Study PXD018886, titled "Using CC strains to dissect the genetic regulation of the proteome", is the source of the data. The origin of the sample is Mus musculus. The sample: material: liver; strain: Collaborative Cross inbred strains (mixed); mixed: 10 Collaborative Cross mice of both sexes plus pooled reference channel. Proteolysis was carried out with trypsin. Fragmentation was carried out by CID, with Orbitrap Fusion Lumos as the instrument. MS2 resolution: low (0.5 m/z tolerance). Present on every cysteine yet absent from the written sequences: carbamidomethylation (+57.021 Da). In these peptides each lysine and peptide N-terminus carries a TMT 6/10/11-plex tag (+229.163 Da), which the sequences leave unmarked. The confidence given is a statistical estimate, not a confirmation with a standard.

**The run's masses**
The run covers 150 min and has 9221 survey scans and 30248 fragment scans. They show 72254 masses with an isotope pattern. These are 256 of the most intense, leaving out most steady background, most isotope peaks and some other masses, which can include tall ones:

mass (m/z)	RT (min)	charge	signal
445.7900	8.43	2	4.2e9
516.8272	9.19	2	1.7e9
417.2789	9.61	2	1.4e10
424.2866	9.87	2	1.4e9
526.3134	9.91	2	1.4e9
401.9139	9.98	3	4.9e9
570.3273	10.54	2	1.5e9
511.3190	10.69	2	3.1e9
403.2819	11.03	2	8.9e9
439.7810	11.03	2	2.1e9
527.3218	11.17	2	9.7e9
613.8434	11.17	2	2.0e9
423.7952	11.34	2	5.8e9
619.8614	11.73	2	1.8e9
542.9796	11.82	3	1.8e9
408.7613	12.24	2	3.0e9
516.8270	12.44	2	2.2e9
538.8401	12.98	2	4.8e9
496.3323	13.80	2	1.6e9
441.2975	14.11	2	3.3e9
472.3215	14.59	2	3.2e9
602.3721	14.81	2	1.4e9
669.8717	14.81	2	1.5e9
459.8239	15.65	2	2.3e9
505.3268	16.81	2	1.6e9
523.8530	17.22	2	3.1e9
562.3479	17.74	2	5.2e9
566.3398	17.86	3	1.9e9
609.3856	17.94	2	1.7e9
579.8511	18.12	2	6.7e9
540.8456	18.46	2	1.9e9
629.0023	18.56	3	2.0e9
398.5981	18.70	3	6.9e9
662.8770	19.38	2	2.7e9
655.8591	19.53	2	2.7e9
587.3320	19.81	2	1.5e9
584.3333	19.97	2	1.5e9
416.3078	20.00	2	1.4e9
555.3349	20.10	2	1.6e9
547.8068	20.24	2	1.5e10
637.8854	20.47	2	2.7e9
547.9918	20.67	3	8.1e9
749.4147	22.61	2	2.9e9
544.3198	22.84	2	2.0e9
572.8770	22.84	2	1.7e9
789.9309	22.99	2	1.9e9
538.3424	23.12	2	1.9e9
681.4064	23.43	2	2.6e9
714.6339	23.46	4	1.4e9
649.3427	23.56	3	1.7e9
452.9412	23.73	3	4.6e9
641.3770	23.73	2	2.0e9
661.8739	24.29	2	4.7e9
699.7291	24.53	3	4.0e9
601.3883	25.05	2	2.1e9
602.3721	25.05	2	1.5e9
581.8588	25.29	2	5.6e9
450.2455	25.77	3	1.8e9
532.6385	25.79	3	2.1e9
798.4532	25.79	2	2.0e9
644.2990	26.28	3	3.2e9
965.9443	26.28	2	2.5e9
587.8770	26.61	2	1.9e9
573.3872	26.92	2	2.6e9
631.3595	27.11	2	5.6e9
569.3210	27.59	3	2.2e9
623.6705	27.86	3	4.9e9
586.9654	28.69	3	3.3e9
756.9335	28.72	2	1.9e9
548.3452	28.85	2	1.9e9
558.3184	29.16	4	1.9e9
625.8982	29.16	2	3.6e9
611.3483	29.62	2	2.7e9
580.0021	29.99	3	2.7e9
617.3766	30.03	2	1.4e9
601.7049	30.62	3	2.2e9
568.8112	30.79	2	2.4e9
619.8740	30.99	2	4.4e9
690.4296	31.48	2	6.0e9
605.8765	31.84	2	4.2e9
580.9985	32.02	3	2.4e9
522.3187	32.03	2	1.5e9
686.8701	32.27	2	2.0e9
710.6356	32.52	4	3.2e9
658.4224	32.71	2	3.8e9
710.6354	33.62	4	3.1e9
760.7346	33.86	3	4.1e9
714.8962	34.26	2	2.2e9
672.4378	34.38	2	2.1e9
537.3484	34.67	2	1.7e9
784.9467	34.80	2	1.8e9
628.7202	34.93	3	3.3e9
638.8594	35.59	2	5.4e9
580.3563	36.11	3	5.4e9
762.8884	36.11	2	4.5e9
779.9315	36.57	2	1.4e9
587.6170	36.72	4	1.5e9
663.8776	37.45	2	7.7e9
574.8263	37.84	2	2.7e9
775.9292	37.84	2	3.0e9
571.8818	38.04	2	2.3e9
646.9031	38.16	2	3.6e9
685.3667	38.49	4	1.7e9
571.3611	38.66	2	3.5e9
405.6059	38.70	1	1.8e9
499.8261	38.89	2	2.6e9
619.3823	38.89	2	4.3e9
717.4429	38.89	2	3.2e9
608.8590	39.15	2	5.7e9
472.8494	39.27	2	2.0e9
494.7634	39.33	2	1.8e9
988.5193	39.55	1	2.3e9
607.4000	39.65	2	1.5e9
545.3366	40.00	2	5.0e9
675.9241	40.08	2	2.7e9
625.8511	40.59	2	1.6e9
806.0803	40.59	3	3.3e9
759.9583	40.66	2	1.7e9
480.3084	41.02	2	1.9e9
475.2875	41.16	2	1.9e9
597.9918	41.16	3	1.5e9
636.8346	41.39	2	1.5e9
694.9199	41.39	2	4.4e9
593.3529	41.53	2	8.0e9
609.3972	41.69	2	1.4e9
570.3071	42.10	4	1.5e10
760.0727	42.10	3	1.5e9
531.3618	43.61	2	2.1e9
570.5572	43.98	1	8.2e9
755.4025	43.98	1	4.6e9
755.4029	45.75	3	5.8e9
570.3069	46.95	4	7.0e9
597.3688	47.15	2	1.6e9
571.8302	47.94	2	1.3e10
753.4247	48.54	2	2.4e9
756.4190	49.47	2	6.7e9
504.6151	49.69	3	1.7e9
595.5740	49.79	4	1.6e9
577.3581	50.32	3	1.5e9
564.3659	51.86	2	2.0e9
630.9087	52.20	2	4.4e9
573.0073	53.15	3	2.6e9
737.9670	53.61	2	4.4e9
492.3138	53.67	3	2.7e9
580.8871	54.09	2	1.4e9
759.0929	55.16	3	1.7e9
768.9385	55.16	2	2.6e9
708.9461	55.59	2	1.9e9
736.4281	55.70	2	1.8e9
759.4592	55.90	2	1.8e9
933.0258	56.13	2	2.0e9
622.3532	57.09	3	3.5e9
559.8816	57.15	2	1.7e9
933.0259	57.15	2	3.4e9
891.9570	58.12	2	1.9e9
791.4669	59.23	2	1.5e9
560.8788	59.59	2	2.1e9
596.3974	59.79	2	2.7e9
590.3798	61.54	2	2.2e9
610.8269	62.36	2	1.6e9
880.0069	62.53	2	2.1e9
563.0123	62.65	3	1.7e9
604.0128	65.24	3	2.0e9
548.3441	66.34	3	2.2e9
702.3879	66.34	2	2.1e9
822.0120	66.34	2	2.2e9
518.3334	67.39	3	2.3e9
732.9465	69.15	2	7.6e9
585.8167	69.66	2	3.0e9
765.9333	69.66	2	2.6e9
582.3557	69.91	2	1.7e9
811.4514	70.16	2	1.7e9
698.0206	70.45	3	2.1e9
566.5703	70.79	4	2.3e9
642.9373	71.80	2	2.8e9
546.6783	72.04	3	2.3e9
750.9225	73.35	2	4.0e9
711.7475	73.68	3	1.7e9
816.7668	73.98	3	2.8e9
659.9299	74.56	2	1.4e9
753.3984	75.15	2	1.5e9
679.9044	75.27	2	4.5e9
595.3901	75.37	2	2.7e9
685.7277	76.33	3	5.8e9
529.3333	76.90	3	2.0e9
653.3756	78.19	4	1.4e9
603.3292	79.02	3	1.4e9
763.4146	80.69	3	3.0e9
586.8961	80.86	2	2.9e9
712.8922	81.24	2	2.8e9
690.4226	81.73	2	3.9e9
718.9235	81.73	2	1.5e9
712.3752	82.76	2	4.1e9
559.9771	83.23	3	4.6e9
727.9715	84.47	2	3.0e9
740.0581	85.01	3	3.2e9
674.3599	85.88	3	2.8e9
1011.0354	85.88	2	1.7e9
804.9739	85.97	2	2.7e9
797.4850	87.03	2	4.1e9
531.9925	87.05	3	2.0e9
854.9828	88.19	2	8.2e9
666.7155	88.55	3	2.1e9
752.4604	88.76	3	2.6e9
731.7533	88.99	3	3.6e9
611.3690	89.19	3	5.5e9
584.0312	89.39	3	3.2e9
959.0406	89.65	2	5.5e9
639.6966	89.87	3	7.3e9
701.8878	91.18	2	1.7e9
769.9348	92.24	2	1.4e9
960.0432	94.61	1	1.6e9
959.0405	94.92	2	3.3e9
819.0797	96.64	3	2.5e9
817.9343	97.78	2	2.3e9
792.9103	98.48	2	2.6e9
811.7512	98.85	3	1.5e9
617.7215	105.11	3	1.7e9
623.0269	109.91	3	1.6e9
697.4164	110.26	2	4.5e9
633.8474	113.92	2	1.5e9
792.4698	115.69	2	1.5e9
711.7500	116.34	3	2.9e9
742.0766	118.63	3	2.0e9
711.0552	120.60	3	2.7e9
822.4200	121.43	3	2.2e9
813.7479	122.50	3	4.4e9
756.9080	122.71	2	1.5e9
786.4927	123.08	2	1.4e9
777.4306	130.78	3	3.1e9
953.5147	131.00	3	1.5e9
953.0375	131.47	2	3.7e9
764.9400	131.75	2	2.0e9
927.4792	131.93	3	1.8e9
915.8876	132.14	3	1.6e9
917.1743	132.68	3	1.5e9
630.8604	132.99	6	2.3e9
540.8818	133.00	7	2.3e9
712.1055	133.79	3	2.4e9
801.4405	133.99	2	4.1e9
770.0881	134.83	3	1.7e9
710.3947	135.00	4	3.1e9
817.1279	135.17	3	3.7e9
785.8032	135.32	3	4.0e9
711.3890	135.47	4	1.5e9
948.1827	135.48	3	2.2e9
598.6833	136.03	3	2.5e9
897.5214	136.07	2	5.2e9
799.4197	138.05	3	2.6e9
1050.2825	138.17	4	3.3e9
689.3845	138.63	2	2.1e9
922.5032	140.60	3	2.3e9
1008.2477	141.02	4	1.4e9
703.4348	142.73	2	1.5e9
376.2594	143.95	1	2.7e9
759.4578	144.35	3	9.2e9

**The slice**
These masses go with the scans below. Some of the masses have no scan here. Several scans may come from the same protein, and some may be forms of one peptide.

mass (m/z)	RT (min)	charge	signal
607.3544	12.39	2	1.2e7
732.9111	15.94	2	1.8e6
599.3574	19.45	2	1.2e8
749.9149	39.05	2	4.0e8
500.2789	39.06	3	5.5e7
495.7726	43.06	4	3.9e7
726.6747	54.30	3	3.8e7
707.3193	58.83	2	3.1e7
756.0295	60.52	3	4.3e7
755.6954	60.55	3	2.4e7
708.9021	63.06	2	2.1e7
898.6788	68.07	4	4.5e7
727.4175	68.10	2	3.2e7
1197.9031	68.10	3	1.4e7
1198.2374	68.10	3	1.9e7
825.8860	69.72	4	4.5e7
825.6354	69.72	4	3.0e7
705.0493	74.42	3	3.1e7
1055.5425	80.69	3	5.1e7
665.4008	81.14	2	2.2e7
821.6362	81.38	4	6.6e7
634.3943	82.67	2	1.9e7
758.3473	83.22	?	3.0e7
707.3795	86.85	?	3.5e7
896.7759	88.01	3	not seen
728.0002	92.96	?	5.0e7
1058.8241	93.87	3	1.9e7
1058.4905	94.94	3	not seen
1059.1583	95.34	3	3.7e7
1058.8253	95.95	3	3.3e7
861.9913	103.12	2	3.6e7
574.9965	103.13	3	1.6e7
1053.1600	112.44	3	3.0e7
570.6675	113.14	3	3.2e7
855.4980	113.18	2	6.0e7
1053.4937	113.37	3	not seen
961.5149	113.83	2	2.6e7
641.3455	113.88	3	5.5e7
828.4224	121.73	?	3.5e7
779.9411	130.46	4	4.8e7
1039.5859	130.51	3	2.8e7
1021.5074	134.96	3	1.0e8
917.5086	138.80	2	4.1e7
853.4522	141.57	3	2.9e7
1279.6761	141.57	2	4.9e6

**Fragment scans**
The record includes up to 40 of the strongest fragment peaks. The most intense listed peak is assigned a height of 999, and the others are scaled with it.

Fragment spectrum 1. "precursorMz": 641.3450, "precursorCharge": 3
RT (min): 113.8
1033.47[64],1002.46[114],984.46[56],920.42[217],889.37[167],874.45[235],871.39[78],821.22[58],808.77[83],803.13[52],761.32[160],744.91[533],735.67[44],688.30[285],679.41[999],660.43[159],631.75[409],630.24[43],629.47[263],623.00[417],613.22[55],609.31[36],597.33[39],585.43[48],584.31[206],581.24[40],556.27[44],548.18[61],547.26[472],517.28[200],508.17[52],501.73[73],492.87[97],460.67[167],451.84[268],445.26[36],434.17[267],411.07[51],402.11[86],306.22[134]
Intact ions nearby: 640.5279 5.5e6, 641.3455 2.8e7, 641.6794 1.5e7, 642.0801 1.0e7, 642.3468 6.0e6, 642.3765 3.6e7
Candidate: SSSENSVLQTLLQMR (confident)
Protein: Small ribosomal subunit protein mS35 (Mrps35, Q8BJZ4)
Ion assignments:
b11-H2O++	679.41
b12++	744.91
y4	547.26
b10-H2O++	623.00
b10++	631.75
b11++	688.30
b7-H2O++	451.84
y3	434.17
b14++	874.45
b7	920.42
b8++	517.28
b7++	460.67
y7	889.37
y6	761.32
y5	660.43
y2	306.22
y8	1002.46
y8-H2O++	492.87
b13++	808.77
y7-H2O	871.39
y8++	501.73
b8	1033.47
y4 iso1	548.18
b6	821.22
y8-H2O	984.46
b8-H2O++	508.17
b9++	581.24
y7++	445.26

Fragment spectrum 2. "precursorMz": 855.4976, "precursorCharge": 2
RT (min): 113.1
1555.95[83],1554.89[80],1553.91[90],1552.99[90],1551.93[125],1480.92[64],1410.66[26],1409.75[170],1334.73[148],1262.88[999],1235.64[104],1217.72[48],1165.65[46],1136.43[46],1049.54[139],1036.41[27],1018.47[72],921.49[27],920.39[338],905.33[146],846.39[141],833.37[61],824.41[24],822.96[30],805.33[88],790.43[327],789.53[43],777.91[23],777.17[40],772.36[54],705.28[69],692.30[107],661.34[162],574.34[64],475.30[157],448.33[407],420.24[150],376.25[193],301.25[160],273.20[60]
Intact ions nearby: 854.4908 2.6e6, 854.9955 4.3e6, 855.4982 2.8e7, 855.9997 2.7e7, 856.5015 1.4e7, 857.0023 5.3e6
Candidate: AFPFLDESVVK (confident)
Protein: Flavin-containing monooxygenase 1 (Fmo1, P50285)
Ion assignments:
y9	1262.88
b2	448.33
b6	920.39
y5	790.43
y1	376.25
y10	1409.75
y4	661.34
b1	301.25
y2	475.30
a2	420.24
b10	1334.73
y6	905.33
prec-H2O++	846.39
b7	1049.54
b4	692.30
b9	1235.64
b5	805.33
y7	1018.47
y10++	705.28
y3	574.34
a1	273.20
y5-H2O	772.36
b9-H2O	1217.72
y8	1165.65
b8	1136.43
b6 iso1	921.49
y10 iso1	1410.66

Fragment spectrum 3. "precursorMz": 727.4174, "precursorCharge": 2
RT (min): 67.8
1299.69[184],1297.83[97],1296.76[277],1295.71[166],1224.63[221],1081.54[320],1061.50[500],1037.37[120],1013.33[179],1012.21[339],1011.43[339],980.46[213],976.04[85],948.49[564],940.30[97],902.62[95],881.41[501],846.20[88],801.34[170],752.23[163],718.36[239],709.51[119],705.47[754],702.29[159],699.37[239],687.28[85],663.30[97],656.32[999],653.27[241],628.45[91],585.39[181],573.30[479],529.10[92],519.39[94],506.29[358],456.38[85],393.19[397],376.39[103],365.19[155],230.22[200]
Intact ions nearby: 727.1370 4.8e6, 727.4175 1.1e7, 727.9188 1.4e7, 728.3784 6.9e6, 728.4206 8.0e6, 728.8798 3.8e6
Candidate: YIFVEVTPTR (confident)
Protein: Mitochondrial import inner membrane translocase subunit Tim21 (Timm21, Q8CCM6)
Ion assignments:
y8	948.49
b5	881.41
y9	1061.50
y5	573.30
b1	393.19
b2	506.29
b7	1081.54
b3	653.27
prec-H2O++	718.36
b6	980.46
y7	801.34
b4	752.23
y6	702.29
a1	365.19

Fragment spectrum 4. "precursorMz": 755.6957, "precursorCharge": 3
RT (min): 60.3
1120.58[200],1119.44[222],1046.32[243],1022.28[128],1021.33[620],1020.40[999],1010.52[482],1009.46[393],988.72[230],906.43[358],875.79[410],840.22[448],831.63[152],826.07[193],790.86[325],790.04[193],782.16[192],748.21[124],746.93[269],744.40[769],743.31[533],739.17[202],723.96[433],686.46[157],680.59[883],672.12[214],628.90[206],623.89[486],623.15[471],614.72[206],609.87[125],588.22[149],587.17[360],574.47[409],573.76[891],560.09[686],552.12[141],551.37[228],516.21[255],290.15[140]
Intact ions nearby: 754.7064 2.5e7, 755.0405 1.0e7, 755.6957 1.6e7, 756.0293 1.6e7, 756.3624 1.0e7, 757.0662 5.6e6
Candidate: MNSWFNHVNYGVAPEDR (confident)
Protein: Flavin-containing monooxygenase 1 (Fmo1, P50285)
Ion assignments:
y9	1020.40
b7++	573.76
b9++	680.59
y10++	560.09
y9 iso1	1021.33
y7	743.31
b8++	623.15
b12++	840.22
b13++	875.79
b6	1009.46
y5	587.17
y8	906.43
b11++	790.86
y4	516.21
b16++	1046.32
b15++	988.72
y10-H2O++	551.37
y10	1119.44
y11++	628.90
b8-NH3++ or b8-H2O++	614.72
y5 iso1	588.22
y2	290.15
b4	748.21

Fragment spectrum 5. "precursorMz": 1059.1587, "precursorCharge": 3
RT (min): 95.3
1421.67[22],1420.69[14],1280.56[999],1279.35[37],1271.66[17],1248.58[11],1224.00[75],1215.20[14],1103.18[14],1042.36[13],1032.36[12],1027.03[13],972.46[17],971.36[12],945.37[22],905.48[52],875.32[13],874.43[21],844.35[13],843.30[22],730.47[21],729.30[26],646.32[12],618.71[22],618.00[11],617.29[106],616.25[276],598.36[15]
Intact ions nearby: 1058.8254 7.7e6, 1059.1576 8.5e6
Candidate: GMEVDIASGM(+15.99)AIEQMCYAQNIPTQDR with an M+2 precursor (likely) or GMEVDIASGMAIEQM(+15.99)CYAQNIPTQDR with an M+2 precursor (unlikely)
Protein: Enoyl-CoA hydratase domain-containing protein 2, mitochondrial (Echdc2, Q3TLP5)
Ion assignments for the first candidate:
y5	616.25
y5 iso1	617.29
y6	729.30
y7	843.30
b7	945.37
b10++	618.71
b6	874.43
b6 iso1	875.32
y7 iso1	844.35

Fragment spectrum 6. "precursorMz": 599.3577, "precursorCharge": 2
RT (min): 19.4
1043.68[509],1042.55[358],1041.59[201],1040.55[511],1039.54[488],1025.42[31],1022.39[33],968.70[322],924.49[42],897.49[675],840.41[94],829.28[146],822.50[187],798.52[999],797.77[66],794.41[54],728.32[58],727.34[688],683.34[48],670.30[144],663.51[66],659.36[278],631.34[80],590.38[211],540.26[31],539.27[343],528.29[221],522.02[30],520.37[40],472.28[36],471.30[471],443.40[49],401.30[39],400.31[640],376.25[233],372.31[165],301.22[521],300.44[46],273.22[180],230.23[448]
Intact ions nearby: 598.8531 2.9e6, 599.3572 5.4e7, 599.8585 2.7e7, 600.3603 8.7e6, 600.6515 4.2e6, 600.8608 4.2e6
Candidate: AVAGMYK (confident)
Protein: Protein PRRC1 (Prrc1, Q3UPH1)
Ion assignments:
y5	798.52
y4	727.34
y6	897.49
b2	400.31
b1	301.22
b3	471.30
y2	539.27
b5	659.36
y1	376.25
b4	528.29
prec-H2O++	590.38
b6	822.50
a1	273.22
a2	372.31
y3	670.30
a5	631.34
y4 iso1	728.32
a6	794.41
a3	443.40
b2 iso1	401.30
b3 iso1	472.28
y2 iso1	540.26

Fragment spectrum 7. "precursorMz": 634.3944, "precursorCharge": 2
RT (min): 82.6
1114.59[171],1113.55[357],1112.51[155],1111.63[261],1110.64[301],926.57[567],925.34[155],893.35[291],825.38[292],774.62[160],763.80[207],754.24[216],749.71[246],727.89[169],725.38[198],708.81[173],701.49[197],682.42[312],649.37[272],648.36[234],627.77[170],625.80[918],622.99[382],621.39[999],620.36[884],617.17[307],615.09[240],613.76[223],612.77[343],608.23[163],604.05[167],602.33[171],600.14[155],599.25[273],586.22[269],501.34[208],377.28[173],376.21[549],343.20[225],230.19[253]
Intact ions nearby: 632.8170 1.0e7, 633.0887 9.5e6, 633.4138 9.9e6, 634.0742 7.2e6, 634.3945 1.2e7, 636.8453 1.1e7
Candidate: LTGFPFK (likely)
Protein: MKIAA0187 protein (Bms1, Q6ZQH0), if the peptide is right
Ion assignments:
prec-H2O++	625.80
y3	620.36
y1	376.21
b4	648.36
b1	343.20
b3	501.34
y1 iso1	377.28
y3-H2O	602.33

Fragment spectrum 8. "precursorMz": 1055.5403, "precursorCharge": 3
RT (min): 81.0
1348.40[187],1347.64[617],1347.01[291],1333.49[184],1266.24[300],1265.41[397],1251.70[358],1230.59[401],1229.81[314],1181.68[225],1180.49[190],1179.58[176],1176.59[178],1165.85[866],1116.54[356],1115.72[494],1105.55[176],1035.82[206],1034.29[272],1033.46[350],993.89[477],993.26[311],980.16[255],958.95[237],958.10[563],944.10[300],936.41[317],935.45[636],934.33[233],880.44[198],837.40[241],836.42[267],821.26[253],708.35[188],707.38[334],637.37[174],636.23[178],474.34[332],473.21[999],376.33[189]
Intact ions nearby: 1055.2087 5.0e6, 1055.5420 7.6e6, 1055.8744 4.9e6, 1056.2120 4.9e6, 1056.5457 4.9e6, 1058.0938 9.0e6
Candidate: DGGQYALVAACAAGGQ(+0.98)GHAMIVEAYPK (unlikely) or DGGQYALVAACAAGGQGHAMIVEAYPK with an M+1 precursor (unlikely) or DGGQ(+0.98)YALVAACAAGGQGHAMIVEAYPK (unlikely)
Protein: Trifunctional enzyme subunit beta, mitochondrial (Hadhb, Q99JY0), if the peptide is right
Ion assignments for the first candidate:
y2	473.21
y6	935.45
b18++	958.10
b21++	1115.72
b19++	993.89
b24++	1265.41
b8	1033.46
y4	707.38
y2 iso1	474.34
y6 iso1	936.41
b23++	1229.81
b25++	1347.01
b8 iso1	1034.29
y5	836.42
b6	821.26
b7	934.33
b17-H2O++ or y15++	880.44
y1	376.33
y4 iso1	708.35
y3	636.23
y8	1179.58

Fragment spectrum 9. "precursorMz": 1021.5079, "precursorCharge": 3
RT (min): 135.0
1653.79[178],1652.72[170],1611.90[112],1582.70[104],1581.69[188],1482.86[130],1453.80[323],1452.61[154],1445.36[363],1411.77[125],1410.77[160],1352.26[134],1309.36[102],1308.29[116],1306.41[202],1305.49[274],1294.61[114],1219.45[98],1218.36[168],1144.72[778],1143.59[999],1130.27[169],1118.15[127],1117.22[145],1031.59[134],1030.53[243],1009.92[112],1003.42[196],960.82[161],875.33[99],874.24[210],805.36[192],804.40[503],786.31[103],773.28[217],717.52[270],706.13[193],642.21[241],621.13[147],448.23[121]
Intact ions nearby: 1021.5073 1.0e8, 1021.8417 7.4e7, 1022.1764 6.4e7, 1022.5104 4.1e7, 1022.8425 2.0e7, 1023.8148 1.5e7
Candidate: LNFLSPELPAVAEFSTNETMGHSADR (confident)
Protein: Trifunctional enzyme subunit beta, mitochondrial (Hadhb, Q99JY0)
Ion assignments:
b8	1143.59
b8 iso1	1144.72
b5	804.40
a12	1453.80
y12	1305.49
b4	717.52
b7 or b17++	1030.53
y6	642.21
y7	773.28
y8	874.24
y12 iso1	1306.41
y9	1003.42
b5 iso1	805.36
y14	1581.69
y15 iso1	1653.79
y15	1652.72
y21++	1130.27
y11	1218.36
y18++	960.82
b11	1410.77
y13	1452.61
b11 iso1	1411.77
y4	448.23
b22++	1308.29
y24-H2O++ or b10-NH3	1294.61
y14 iso1	1582.70
y8 iso1	875.33
y11 iso1	1219.45

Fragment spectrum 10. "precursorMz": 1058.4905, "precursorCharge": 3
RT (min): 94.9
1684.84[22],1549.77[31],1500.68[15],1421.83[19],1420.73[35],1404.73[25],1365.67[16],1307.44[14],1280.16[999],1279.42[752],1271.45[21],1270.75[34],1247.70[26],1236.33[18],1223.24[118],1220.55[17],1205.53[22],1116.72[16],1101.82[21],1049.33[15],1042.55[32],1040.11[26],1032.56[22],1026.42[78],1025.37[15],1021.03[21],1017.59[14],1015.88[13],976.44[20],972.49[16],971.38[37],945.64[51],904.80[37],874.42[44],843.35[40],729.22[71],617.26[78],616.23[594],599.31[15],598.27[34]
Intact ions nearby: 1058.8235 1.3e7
Candidate: GMEVDIASGM(+15.99)AIEQMCYAQNIPTQDR (likely) or GMEVDIASGMAIEQM(+15.99)CYAQNIPTQDR (unlikely)
Protein: Enoyl-CoA hydratase domain-containing protein 2, mitochondrial (Echdc2, Q3TLP5)
Ion assignments for the first candidate:
b21++	1279.42
y5	616.23
b20++	1223.24
y5 iso1	617.26
y6	729.22
b7	945.64
b6	874.42
y7	843.35
b15++	904.80
y8	971.38
b12	1420.73
b21-H2O++	1270.75
y5-H2O	598.27
y9	1042.55
b13	1549.77
b8	1032.56
y10	1205.53
b18++	1101.82
b12 iso1	1421.83
y8 iso1	972.49
y5-H2O iso1	599.31

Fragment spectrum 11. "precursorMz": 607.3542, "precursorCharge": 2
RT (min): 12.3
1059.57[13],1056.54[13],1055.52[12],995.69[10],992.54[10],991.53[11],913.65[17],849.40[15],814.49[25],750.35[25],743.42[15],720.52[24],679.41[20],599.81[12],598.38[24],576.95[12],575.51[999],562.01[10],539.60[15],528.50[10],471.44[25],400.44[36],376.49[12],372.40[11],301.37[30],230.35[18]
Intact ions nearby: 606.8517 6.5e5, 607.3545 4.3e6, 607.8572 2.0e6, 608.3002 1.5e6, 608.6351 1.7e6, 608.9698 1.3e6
Relative to scan 6, this peptide measures about 15.99 Da heavier. The peaks in common include scan 6's b1, b2, b3 and b4. Moved by the same mass: that scan's y5 to 814.49.
Candidate: AVAGM(+15.99)YK (probable)
Protein: Protein PRRC1 (Prrc1, Q3UPH1)
Ion assignments:
b2	400.44
b1	301.37
y5	814.49
b3	471.44
prec-H2O++	598.38
b4	528.50

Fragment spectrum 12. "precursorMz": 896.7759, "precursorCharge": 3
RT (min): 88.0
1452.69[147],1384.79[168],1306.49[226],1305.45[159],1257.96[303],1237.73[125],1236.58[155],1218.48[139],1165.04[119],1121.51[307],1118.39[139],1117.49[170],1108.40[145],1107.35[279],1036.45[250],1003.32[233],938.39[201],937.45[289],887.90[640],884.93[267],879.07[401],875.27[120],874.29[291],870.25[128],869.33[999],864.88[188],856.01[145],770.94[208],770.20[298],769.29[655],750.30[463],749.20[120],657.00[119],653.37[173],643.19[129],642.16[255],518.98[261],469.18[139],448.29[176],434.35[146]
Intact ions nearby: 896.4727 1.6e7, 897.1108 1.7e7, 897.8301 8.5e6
Against scan 9, this peptide measures about 374.20 Da lighter. Shared peaks include scan 9's y4, y6, y8, y9, y11 and y12. Moved by the same mass, divided by the ion's charge: scan 9's b8 to 769.29 (b5 here), b11 to 1036.45 (b8 here), b22++ to 1121.51 (b19++ here).
Candidate: LSPELPAVAEFSTNETMGHSADR (confident)
Protein: Trifunctional enzyme subunit beta, mitochondrial (Hadhb, Q99JY0)
Ion assignments:
b5	769.29
b19++	1121.51
b22++	1257.96
b5 iso1	770.20
y8	874.29
b7	937.45
y6	642.16
b8	1036.45
y9	1003.32
b7 iso1	938.39
y4	448.29
y12++	653.37
y10	1117.49
y12	1305.45
b10	1236.58
y13 or b12-H2O	1452.69
y11	1218.48
y10 iso1	1118.39
y6 iso1	643.19
b10 iso1	1237.73
y8 iso1	875.27

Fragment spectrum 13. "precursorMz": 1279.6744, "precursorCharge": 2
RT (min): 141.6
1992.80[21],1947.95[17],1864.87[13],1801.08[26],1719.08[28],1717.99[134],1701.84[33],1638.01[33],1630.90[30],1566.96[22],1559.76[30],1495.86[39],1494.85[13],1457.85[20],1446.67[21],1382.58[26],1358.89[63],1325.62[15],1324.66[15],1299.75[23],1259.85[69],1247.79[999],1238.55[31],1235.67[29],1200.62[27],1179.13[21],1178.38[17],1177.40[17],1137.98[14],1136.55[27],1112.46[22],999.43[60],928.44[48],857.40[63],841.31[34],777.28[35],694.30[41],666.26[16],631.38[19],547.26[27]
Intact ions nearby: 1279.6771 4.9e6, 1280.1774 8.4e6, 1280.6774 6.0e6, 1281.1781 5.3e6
Candidate: TSEFM(+15.99)PYVVFIAAPELETLR (confident)
Protein: Protein PALS2 (Pals2, Q9JLB0)
Ion assignments:
y15	1717.99
y11	1259.85
y7	857.40
y12	1358.89
y9	999.43
y8	928.44
b4	694.30
b5	841.31
b13	1701.84
b11	1559.76
b12	1630.90
y15 iso1	1719.08
b8	1200.62
b3	547.26
b9	1299.75
y10	1112.46
b10	1446.67
y5	631.38

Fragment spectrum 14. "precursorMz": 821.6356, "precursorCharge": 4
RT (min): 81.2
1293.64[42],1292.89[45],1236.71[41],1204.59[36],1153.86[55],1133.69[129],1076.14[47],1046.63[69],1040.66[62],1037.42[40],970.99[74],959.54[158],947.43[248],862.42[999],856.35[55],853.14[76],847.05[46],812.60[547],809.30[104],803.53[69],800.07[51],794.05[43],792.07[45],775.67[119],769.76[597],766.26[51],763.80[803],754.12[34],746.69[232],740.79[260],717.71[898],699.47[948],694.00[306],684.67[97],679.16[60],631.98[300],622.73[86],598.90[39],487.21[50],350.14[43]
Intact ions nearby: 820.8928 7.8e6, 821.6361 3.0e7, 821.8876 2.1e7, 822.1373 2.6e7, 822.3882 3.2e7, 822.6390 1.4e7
Candidate: GAMMGCSNPHPHCQVWASSFLPDIAQR (confident)
Protein: Galactose-1-phosphate uridylyltransferase (Galt, Q03249)
Ion assignments:
b21+++	862.42
y6	699.47
y7	812.60
b16+++	694.00
b15+++	631.98
b18-H2O+++	740.79
b15++	947.43
b18+++	746.69
y8	959.54
y10	1133.69
b19+++	775.67
y14++	809.30
y9	1046.63
b16++	1040.66
b17++	1076.14
b20++	1236.71
y11	1204.59
b12++	754.12

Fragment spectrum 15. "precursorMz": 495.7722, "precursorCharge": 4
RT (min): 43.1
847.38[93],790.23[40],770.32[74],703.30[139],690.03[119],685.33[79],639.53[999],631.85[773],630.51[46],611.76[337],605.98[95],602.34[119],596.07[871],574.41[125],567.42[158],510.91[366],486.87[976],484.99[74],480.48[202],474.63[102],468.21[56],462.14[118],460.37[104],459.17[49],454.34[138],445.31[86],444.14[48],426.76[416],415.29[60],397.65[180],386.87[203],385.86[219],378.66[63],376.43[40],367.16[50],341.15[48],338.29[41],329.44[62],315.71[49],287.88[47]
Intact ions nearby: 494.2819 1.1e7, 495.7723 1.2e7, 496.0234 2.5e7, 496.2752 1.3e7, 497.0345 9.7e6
Candidate: WWTSGILHPHCK (confident)
Protein: Acyl-Coenzyme A dehydrogenase family, member 12 (Acad12, D3Z7X0)
Ion assignments:
y9++	639.53
y8++	596.07
y9+++	426.76
y6++	510.91
y4++	385.86
y8+++	397.65
y7++	567.42
b3	703.30
y5++ or y10-H2O+++	454.34
a2	574.41
b2	602.34
y10++	690.03
y10+++	460.37
b8++	605.98
b5	847.38
b3-H2O	685.33
y4	770.32
y7+++	378.66
y1	376.43
b4	790.23

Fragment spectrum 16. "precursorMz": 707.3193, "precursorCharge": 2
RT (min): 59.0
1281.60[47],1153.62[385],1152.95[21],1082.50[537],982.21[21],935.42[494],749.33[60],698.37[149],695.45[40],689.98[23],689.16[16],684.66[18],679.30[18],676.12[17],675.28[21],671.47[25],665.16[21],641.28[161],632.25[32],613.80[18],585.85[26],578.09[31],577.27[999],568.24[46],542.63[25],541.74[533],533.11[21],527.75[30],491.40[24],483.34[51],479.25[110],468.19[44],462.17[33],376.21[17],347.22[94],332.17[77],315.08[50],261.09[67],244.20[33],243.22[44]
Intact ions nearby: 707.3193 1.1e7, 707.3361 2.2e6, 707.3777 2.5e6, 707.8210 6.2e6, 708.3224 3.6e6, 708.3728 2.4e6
Candidate: AMDSDWFAQN (confident)
Protein: Trifunctional enzyme subunit beta, mitochondrial (Hadhb, Q99JY0)
Ion assignments:
b7	1082.50
b6	935.42
b8	1153.62
prec-H2O++	698.37
y4	479.25
y3	332.17
y2	261.09
b5	749.33
y3-NH3	315.08
b9	1281.60
y2-H2O	243.22
y4-NH3	462.17

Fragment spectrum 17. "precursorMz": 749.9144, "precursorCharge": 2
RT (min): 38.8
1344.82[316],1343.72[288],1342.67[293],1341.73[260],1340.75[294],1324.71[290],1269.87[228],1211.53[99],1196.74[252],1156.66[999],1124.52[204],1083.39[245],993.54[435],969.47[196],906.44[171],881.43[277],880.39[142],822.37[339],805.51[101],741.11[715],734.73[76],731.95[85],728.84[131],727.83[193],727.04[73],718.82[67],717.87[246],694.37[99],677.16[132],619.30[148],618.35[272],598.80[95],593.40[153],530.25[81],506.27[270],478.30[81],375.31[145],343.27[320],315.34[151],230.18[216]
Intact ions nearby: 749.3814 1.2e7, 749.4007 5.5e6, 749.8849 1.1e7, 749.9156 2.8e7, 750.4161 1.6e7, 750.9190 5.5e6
Candidate: LYSTQFNLQR (confident)
Protein: Flavin-containing monooxygenase 1 (Fmo1, P50285)
Ion assignments:
y9	1156.66
prec-H2O++	741.11
y8	993.54
b5	822.37
b1	343.27
b9	1324.71
b2	506.27
b8	1196.74
b7	1083.39
b6	969.47
y7	906.44
b3	593.40
a1	315.34
y5	677.16
y6	805.51
b4	694.37
a2	478.30
y4	530.25

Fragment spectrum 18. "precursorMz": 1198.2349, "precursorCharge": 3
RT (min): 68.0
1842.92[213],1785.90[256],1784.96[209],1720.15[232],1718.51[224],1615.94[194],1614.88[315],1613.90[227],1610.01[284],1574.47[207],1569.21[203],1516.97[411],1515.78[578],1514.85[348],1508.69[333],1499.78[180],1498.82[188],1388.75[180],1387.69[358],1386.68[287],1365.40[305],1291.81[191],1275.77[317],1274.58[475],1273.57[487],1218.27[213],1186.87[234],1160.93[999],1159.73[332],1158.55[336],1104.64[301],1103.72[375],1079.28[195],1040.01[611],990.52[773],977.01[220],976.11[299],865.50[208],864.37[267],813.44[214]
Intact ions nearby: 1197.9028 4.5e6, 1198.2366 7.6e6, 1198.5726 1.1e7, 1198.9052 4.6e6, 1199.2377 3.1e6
Candidate: NLGGLETEDDYGYQ(+0.98)GHVQTCNFSAQMAK (likely)
Protein: Cathepsin F (Ctsf, Q9R013), if the peptide is right
Ion assignments:
y18++	1160.93
b16++	990.52
b17++	1040.01
b10	1273.57
b10 iso1	1274.58
y11	1514.85
b9	1158.55
b22++	1365.40
y10	1386.68
y6	864.37
b14	1785.90
y12	1613.90
b6	813.44
y19++	1218.27
b15	1842.92
y17++	1079.28
b21++	1291.81

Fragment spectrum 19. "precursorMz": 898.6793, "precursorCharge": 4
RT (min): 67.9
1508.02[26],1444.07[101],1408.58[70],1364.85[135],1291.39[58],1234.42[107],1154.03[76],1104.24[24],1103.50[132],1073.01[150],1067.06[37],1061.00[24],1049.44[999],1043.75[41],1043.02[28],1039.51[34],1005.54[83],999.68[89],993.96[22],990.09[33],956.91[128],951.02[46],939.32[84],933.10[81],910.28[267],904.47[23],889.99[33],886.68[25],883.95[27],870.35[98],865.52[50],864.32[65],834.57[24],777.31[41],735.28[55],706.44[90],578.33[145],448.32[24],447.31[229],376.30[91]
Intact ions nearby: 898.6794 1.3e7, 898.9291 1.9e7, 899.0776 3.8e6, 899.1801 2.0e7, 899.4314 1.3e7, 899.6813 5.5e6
Candidate: NLGGLETEDDYGYQGHVQTCNFSAQMAK (confident)
Protein: Cathepsin F (Ctsf, Q9R013)
Ion assignments:
y2	447.31
y3	578.33
b22++	1364.85
b18++	1103.50
b20++	1234.42
b24++	1444.07
y1	376.30
y4	706.44
b19++	1154.03
b8	1043.75
b17++	1039.51
b16++	990.09
b14-H2O++	883.95
y2 iso1	448.32
y14++	904.47

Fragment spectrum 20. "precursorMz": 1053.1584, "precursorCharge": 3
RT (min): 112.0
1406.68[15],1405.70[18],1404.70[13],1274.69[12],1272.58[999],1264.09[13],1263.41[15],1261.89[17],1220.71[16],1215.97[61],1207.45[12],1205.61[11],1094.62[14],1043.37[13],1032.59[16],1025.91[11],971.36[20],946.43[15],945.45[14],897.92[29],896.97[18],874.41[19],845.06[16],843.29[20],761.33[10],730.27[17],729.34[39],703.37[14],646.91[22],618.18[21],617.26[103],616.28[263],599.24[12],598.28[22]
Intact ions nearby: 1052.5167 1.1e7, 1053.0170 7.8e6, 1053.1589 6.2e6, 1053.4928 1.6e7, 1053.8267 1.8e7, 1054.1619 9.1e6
Candidate: GMEVDIASGMAIEQMCYAQNIPTQDR (probable)
Protein: Enoyl-CoA hydratase domain-containing protein 2, mitochondrial (Echdc2, Q3TLP5)
Ion assignments:
y5	616.28
y5 iso1	617.26
y6	729.34
y5-H2O	598.28
y8	971.36
y6 iso1	730.27

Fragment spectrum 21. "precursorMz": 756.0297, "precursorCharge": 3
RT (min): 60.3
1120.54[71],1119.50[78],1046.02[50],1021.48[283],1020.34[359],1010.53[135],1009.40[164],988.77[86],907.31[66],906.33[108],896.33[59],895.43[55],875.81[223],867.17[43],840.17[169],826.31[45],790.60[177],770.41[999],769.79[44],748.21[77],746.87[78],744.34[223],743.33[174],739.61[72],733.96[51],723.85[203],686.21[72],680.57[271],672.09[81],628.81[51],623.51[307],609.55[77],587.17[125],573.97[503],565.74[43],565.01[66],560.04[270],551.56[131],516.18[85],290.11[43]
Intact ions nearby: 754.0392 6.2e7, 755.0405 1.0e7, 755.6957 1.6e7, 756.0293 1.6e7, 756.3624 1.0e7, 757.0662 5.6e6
Candidate: MNSWFNHVNYGVAPEDR with an M+1 precursor (confident)
Protein: Flavin-containing monooxygenase 1 (Fmo1, P50285)
Ion assignments:
b7++	573.97
y9	1020.34
b8++	623.51
y9 iso1	1021.48
b9++	680.57
y10++	560.04
b13++	875.81
b11++	790.60
y7	743.33
b12++	840.17
b6	1009.40
y5	587.17
y8	906.33
b15++	988.77
y4	516.18
y10	1119.50
b4	748.21
y8 iso1	907.31
y15++	896.33
b5	895.43
y11++	628.81
b16++	1046.02
y2	290.11

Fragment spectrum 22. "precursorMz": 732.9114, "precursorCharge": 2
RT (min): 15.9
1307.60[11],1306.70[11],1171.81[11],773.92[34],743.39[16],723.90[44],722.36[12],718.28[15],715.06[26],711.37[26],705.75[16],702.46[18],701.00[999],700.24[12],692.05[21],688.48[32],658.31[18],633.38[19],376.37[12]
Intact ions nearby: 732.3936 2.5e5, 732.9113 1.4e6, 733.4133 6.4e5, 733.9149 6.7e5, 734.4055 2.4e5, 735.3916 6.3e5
Candidate: PSSLEQM(+15.99)AK (possible)
Protein: Trifunctional enzyme subunit beta, mitochondrial (Hadhb, Q99JY0), if the peptide is right
Ion assignments:
prec-H2O++	723.90
b5	743.39

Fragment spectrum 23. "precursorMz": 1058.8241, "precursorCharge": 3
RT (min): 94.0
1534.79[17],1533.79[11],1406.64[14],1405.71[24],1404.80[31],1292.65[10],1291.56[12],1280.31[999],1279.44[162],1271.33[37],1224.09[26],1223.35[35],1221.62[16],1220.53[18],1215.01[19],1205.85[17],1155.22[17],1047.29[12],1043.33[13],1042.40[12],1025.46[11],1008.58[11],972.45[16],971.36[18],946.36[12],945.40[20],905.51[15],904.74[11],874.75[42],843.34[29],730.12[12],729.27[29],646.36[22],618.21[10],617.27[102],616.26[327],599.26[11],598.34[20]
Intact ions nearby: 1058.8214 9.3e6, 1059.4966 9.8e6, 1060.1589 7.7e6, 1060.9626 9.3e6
Candidate: GMEVDIASGMAIEQM(+15.99)CYAQNIPTQDR with an M+1 precursor (probable)
Protein: Enoyl-CoA hydratase domain-containing protein 2, mitochondrial (Echdc2, Q3TLP5)
Ion assignments:
y5	616.26
b21++	1279.44
y5 iso1	617.27
b20++	1223.35
b12	1404.80
y7	843.34
y6	729.27
b12 iso1	1405.71
b4	646.36
b7	945.40
y6 iso1	730.12
b7 iso1	946.36

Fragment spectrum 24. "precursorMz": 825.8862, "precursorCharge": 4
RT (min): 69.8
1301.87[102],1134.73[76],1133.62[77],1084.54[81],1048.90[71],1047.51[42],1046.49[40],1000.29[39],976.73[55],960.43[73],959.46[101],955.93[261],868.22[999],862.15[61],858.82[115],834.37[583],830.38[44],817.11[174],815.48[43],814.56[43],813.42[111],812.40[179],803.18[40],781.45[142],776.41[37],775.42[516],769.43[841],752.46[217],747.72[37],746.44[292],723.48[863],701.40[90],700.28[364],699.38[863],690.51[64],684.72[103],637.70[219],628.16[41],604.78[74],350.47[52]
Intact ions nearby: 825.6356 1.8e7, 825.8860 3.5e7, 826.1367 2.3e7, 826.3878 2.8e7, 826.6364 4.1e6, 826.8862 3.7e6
Candidate: GAMM(+15.99)GCSNPHPHCQVWASSFLPDIAQR with an M+1 precursor (possible) or GAM(+15.99)MGCSNPHPHCQVWASSFLPDIAQR with an M+1 precursor (unlikely) or GAMM(+15.99)GCSN(+0.98)PHPHCQVWASSFLPDIAQR (unlikely)
Protein: Galactose-1-phosphate uridylyltransferase (Galt, Q03249), if the peptide is right
Ion assignments for the first candidate:
b17+++	723.48
y6	699.38
y6 iso1	700.28
b15+++	637.70
y7	812.40
y20-H2O+++ or b19+++	781.45
y7 iso1	813.42
y8	959.46
y10	1133.62
y8 iso1	960.43
b16++	1048.90
y6++	350.47
y9	1046.49

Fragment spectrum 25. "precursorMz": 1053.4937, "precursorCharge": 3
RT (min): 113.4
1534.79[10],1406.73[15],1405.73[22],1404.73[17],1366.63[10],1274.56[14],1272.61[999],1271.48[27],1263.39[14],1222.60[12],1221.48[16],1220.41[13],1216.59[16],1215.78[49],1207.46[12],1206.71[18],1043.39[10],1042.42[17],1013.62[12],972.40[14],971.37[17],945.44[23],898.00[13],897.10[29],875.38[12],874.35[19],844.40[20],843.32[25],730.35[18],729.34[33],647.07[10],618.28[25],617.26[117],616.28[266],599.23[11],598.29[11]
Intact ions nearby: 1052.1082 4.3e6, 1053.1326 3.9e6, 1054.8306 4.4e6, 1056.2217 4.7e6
Candidate: GMEVDIASGMAIEQMCYAQNIPTQDR with an M+1 precursor (likely) or GMEVDIASGMAIEQMCYAQN(+0.98)IPTQDR (unlikely)
Protein: Enoyl-CoA hydratase domain-containing protein 2, mitochondrial (Echdc2, Q3TLP5)
Ion assignments for the first candidate:
y5	616.28
y5 iso1	617.26
y6	729.34
b15++	897.10
b21++	1271.48
y7	843.32
b7	945.44
y6 iso1	730.35

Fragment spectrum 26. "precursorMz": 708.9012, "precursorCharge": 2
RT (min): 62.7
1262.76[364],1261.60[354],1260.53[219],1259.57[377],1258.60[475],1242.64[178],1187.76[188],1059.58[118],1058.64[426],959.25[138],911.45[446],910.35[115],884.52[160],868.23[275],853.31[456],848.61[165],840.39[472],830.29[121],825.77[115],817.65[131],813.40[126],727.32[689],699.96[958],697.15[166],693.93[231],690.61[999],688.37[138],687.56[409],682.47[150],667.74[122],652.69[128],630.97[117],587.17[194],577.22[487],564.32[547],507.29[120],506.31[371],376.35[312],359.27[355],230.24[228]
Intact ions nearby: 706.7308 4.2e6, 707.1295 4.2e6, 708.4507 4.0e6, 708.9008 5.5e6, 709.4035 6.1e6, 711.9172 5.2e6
Candidate: EFALYGMK (confident)
Protein: Neutral ceramidase (Asah2, Q9JHE3)
Ion assignments:
b4	690.61
prec-H2O++	699.96
y4	727.32
y3	564.32
b3	577.22
y5	840.39
b5	853.31
y6	911.45
y7	1058.64
b2	506.31
b1	359.27
y1	376.35
y7 iso1	1059.58
b6	910.35

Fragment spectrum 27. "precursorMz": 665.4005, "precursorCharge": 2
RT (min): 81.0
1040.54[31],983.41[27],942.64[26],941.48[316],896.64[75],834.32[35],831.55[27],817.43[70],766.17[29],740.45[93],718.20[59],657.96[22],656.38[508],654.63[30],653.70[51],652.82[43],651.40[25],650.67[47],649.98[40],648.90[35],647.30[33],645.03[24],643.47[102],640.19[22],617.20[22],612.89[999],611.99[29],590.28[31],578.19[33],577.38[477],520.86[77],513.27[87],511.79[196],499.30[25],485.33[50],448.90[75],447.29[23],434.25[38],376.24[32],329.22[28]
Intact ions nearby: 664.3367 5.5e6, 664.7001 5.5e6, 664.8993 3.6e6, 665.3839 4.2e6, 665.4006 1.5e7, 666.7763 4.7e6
Candidate: VAIVGAGVSGLAS (confident)
Protein: Flavin-containing monooxygenase 1 (Fmo1, P50285)
Ion assignments:
prec-H2O++	656.38
y8-H2O	643.47
b6	740.45
b3	513.27
b8	896.64
y10	817.43
y9	718.20
a3	485.33
y5	434.25
b10	1040.54
y7	590.28
b5-H2O	651.40

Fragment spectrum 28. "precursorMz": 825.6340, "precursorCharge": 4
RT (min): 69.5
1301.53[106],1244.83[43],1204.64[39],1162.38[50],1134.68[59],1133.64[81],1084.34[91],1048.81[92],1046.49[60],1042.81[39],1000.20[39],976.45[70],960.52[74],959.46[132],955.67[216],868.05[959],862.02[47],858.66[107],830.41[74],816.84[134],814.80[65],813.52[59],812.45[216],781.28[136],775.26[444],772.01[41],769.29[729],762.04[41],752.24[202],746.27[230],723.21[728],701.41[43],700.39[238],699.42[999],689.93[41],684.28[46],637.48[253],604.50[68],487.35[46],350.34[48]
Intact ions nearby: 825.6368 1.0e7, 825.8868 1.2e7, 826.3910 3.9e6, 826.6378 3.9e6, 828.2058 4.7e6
Compared with scan 14, the neutral mass is about 15.99 Da heavier. Recurring here: scan 14's y6, y7, y8, y9, y10 and y11. Moved by the same mass, divided by the ion's charge: scan 14's b12++ to 762.04, b15++ to 955.67, b15+++ to 637.48, b16++ to 1048.81, b17++ to 1084.34.
Candidate: GAMM(+15.99)GCSNPHPHCQVWASSFLPDIAQR (possible) or GAM(+15.99)MGCSNPHPHCQVWASSFLPDIAQR (possible)
Protein: Galactose-1-phosphate uridylyltransferase (Galt, Q03249)
Ion assignments for the first candidate:
y6	699.42
b21+++	868.05
b17+++	723.21
b15+++	637.48
y6 iso1	700.39
y7	812.45
b15++	955.67
b18+++	752.24
b19+++	781.28
y21+++	816.84
y8	959.46
b21++	1301.53
b16++	1048.81
b17++	1084.34
y10	1133.64
y8 iso1	960.52
y9	1046.49
y7 iso1	813.52
y10 iso1	1134.68
y6++	350.34
y4	487.35
b20++	1244.83
b12++	762.04
y11	1204.64

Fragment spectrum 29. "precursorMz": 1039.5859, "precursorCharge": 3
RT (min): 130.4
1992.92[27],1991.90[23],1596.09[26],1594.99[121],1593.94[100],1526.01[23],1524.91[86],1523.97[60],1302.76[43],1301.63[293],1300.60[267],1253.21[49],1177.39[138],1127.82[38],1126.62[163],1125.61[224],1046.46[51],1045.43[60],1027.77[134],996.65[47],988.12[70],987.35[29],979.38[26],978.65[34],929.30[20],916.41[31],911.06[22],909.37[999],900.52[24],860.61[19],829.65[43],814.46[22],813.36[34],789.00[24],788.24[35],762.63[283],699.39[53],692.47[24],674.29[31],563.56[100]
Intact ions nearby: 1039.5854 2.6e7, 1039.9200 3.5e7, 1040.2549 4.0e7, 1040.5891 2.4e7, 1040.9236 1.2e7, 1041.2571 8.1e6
Candidate: TQLWASEPGTPPVPTSLPSQNPILK (probable)
Protein: Serrate RNA effector molecule homolog (Srrt, Q99MR6)
Ion assignments:
y15++	909.37
y12++	762.63
b10	1300.60
y8	1125.61
y8 iso1	1126.62
y18-H2O++	1027.77
b13 iso1	1594.99
y8++	563.56
b13	1593.94
y12	1523.97
b7	1045.43
y4	699.39
b17++	996.65
b5	829.65
y5	813.36
b6	916.41
b17 iso1	1992.92
b17	1991.90
y5 iso1	814.46

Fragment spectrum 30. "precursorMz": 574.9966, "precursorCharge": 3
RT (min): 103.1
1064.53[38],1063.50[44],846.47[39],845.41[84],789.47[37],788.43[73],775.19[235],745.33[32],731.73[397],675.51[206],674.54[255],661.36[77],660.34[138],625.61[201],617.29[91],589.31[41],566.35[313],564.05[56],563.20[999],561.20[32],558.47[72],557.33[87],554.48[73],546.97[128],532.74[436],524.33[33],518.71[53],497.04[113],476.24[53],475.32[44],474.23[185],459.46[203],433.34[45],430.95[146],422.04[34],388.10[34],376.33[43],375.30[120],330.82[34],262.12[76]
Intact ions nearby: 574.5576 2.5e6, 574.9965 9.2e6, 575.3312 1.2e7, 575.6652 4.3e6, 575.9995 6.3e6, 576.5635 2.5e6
Candidate: VFLSTTGGAWVISR (confident)
Protein: Flavin-containing monooxygenase 1 (Fmo1, P50285)
Ion assignments:
b9++	532.74
b12++	731.73
b13++	775.19
b7-H2O++	459.46
b10++	625.61
y4	474.23
y5	660.34
y3	375.30
b8++	497.04
y8	845.41
y5 iso1	661.36
y2	262.12
y7	788.43
b2	476.24
y4 iso1	475.32
b9	1063.50
y3 iso1	376.33
b3	589.31
y8 iso1	846.47
b9 iso1	1064.53
y7 iso1	789.47
y5++	330.82
y10++	524.33

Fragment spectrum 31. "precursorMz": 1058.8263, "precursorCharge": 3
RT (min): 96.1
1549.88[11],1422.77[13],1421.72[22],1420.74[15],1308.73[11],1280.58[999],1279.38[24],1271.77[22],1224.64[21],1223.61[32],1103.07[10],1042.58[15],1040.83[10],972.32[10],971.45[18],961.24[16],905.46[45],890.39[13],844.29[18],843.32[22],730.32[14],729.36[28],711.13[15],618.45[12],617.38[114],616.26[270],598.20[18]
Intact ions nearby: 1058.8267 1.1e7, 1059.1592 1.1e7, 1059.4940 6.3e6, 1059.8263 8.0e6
Candidate: GM(+15.99)EVDIASGMAIEQMCYAQNIPTQDR with an M+1 precursor (likely) or GMEVDIASGM(+15.99)AIEQMCYAQNIPTQDR with an M+1 precursor (unlikely)
Protein: Enoyl-CoA hydratase domain-containing protein 2, mitochondrial (Echdc2, Q3TLP5)
Ion assignments for the first candidate:
y5	616.26
y5 iso1	617.38
y6	729.36
y7	843.32
y6 iso1	730.32

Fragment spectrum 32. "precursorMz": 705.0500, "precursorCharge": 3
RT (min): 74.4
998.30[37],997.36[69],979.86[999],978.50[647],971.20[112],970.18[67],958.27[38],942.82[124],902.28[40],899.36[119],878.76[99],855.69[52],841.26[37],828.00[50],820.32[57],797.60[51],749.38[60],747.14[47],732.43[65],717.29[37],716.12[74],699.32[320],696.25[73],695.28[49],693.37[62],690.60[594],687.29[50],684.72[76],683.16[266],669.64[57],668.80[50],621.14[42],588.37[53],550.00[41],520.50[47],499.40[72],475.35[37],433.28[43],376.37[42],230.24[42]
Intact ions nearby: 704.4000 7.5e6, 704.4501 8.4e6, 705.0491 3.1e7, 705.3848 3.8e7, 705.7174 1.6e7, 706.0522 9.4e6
Candidate: SSALQWLTPEQTSGK + a sodium ion in place of a proton (+21.982 Da) (site open) (probable)
Protein: Leukotriene A-4 hydrolase (Lta4h, P24527)
Ion assignments:
b10++	683.16
y14++	899.36
y7	997.36
y5	749.38
b4	588.37
y2	433.28
b6	902.28
y7 iso1	998.30
b3	475.35

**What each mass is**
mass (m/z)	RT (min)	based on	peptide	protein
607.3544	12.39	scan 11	AVAGM(+15.99)YK	Prrc1
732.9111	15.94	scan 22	PSSLEQM(+15.99)AK (uncertain)	Hadhb, if the peptide is right
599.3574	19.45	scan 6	AVAGMYK	Prrc1
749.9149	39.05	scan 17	LYSTQFNLQR	Fmo1
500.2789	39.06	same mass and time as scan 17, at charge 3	LYSTQFNLQR	Fmo1
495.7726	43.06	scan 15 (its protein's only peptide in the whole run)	WWTSGILHPHCK	Acad12 (rests on one peptide)
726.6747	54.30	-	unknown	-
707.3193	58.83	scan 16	AMDSDWFAQN	Hadhb
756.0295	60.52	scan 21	MNSWFNHVNYGVAPEDR with an M+1 precursor	Fmo1
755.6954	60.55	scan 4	MNSWFNHVNYGVAPEDR	Fmo1
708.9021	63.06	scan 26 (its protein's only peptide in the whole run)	EFALYGMK	Asah2 (rests on one peptide)
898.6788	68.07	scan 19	NLGGLETEDDYGYQGHVQTCNFSAQMAK	Ctsf
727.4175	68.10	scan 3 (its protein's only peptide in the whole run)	YIFVEVTPTR	Timm21 (rests on one peptide)
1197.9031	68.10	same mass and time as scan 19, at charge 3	NLGGLETEDDYGYQGHVQTCNFSAQMAK	Ctsf
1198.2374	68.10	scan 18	NLGGLETEDDYGYQ(+0.98)GHVQTCNFSAQMAK (uncertain)	Ctsf, if the peptide is right
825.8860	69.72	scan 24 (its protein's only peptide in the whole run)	GAMM(+15.99)GCSNPHPHCQVWASSFLPDIAQR with an M+1 precursor (only a guess)	Galt, if the peptide is right (rests on one peptide)
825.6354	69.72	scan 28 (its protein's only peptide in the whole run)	GAMM(+15.99)GCSNPHPHCQVWASSFLPDIAQR (site uncertain)	Galt (rests on one peptide)
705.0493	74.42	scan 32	SSALQWLTPEQTSGK + a sodium ion in place of a proton (+21.982 Da) (site open)	Lta4h
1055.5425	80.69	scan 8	DGGQYALVAACAAGGQ(+0.98)GHAMIVEAYPK (only a guess)	Hadhb, if the peptide is right
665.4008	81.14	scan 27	VAIVGAGVSGLAS	Fmo1
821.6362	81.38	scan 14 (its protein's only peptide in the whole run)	GAMMGCSNPHPHCQVWASSFLPDIAQR	Galt (rests on one peptide)
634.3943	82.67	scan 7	LTGFPFK (uncertain)	Bms1, if the peptide is right
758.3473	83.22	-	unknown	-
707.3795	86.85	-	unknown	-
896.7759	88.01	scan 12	LSPELPAVAEFSTNETMGHSADR	Hadhb
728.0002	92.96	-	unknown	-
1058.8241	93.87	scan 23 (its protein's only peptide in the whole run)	GMEVDIASGMAIEQM(+15.99)CYAQNIPTQDR with an M+1 precursor	Echdc2 (rests on one peptide)
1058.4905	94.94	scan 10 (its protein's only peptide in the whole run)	GMEVDIASGM(+15.99)AIEQMCYAQNIPTQDR (site uncertain)	Echdc2 (rests on one peptide)
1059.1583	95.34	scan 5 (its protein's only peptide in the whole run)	GMEVDIASGM(+15.99)AIEQMCYAQNIPTQDR with an M+2 precursor (site uncertain)	Echdc2 (rests on one peptide)
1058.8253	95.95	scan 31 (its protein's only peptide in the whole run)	GM(+15.99)EVDIASGMAIEQMCYAQNIPTQDR with an M+1 precursor (site uncertain)	Echdc2 (rests on one peptide)
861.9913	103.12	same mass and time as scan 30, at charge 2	VFLSTTGGAWVISR	Fmo1
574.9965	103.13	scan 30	VFLSTTGGAWVISR	Fmo1
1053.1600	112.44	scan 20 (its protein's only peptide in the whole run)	GMEVDIASGMAIEQMCYAQNIPTQDR	Echdc2 (rests on one peptide)
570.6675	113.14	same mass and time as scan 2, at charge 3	AFPFLDESVVK	Fmo1
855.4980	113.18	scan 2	AFPFLDESVVK	Fmo1
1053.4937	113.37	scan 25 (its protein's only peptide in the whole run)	GMEVDIASGMAIEQMCYAQNIPTQDR with an M+1 precursor (uncertain)	Echdc2 (rests on one peptide)
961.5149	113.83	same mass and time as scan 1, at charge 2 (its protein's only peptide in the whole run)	SSSENSVLQTLLQMR	Mrps35 (rests on one peptide)
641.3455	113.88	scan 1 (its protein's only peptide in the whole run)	SSSENSVLQTLLQMR	Mrps35 (rests on one peptide)
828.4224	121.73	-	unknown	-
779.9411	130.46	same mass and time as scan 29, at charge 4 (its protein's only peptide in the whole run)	TQLWASEPGTPPVPTSLPSQNPILK	Srrt (rests on one peptide)
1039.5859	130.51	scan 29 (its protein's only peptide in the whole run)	TQLWASEPGTPPVPTSLPSQNPILK	Srrt (rests on one peptide)
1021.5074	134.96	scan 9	LNFLSPELPAVAEFSTNETMGHSADR	Hadhb
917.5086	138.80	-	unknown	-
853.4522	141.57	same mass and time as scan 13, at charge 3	TSEFM(+15.99)PYVVFIAAPELETLR	Pals2
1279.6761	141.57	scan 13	TSEFM(+15.99)PYVVFIAAPELETLR	Pals2

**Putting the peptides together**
- Scans 2, 4, 17, 21, 27 and 30: 5 peptides of Flavin-containing monooxygenase 1 (Fmo1, P50285). These scans cover residues 5-17, 93-102, 210-223, 260-276 and 334-344 of its 532 residues.
- Scans 9, 12 and 16: 3 peptides of Trifunctional enzyme subunit beta, mitochondrial (Hadhb, Q99JY0). These scans cover residues 205-230 and 393-402 of its 475 residues. Scans 8 and 22 may belong here too.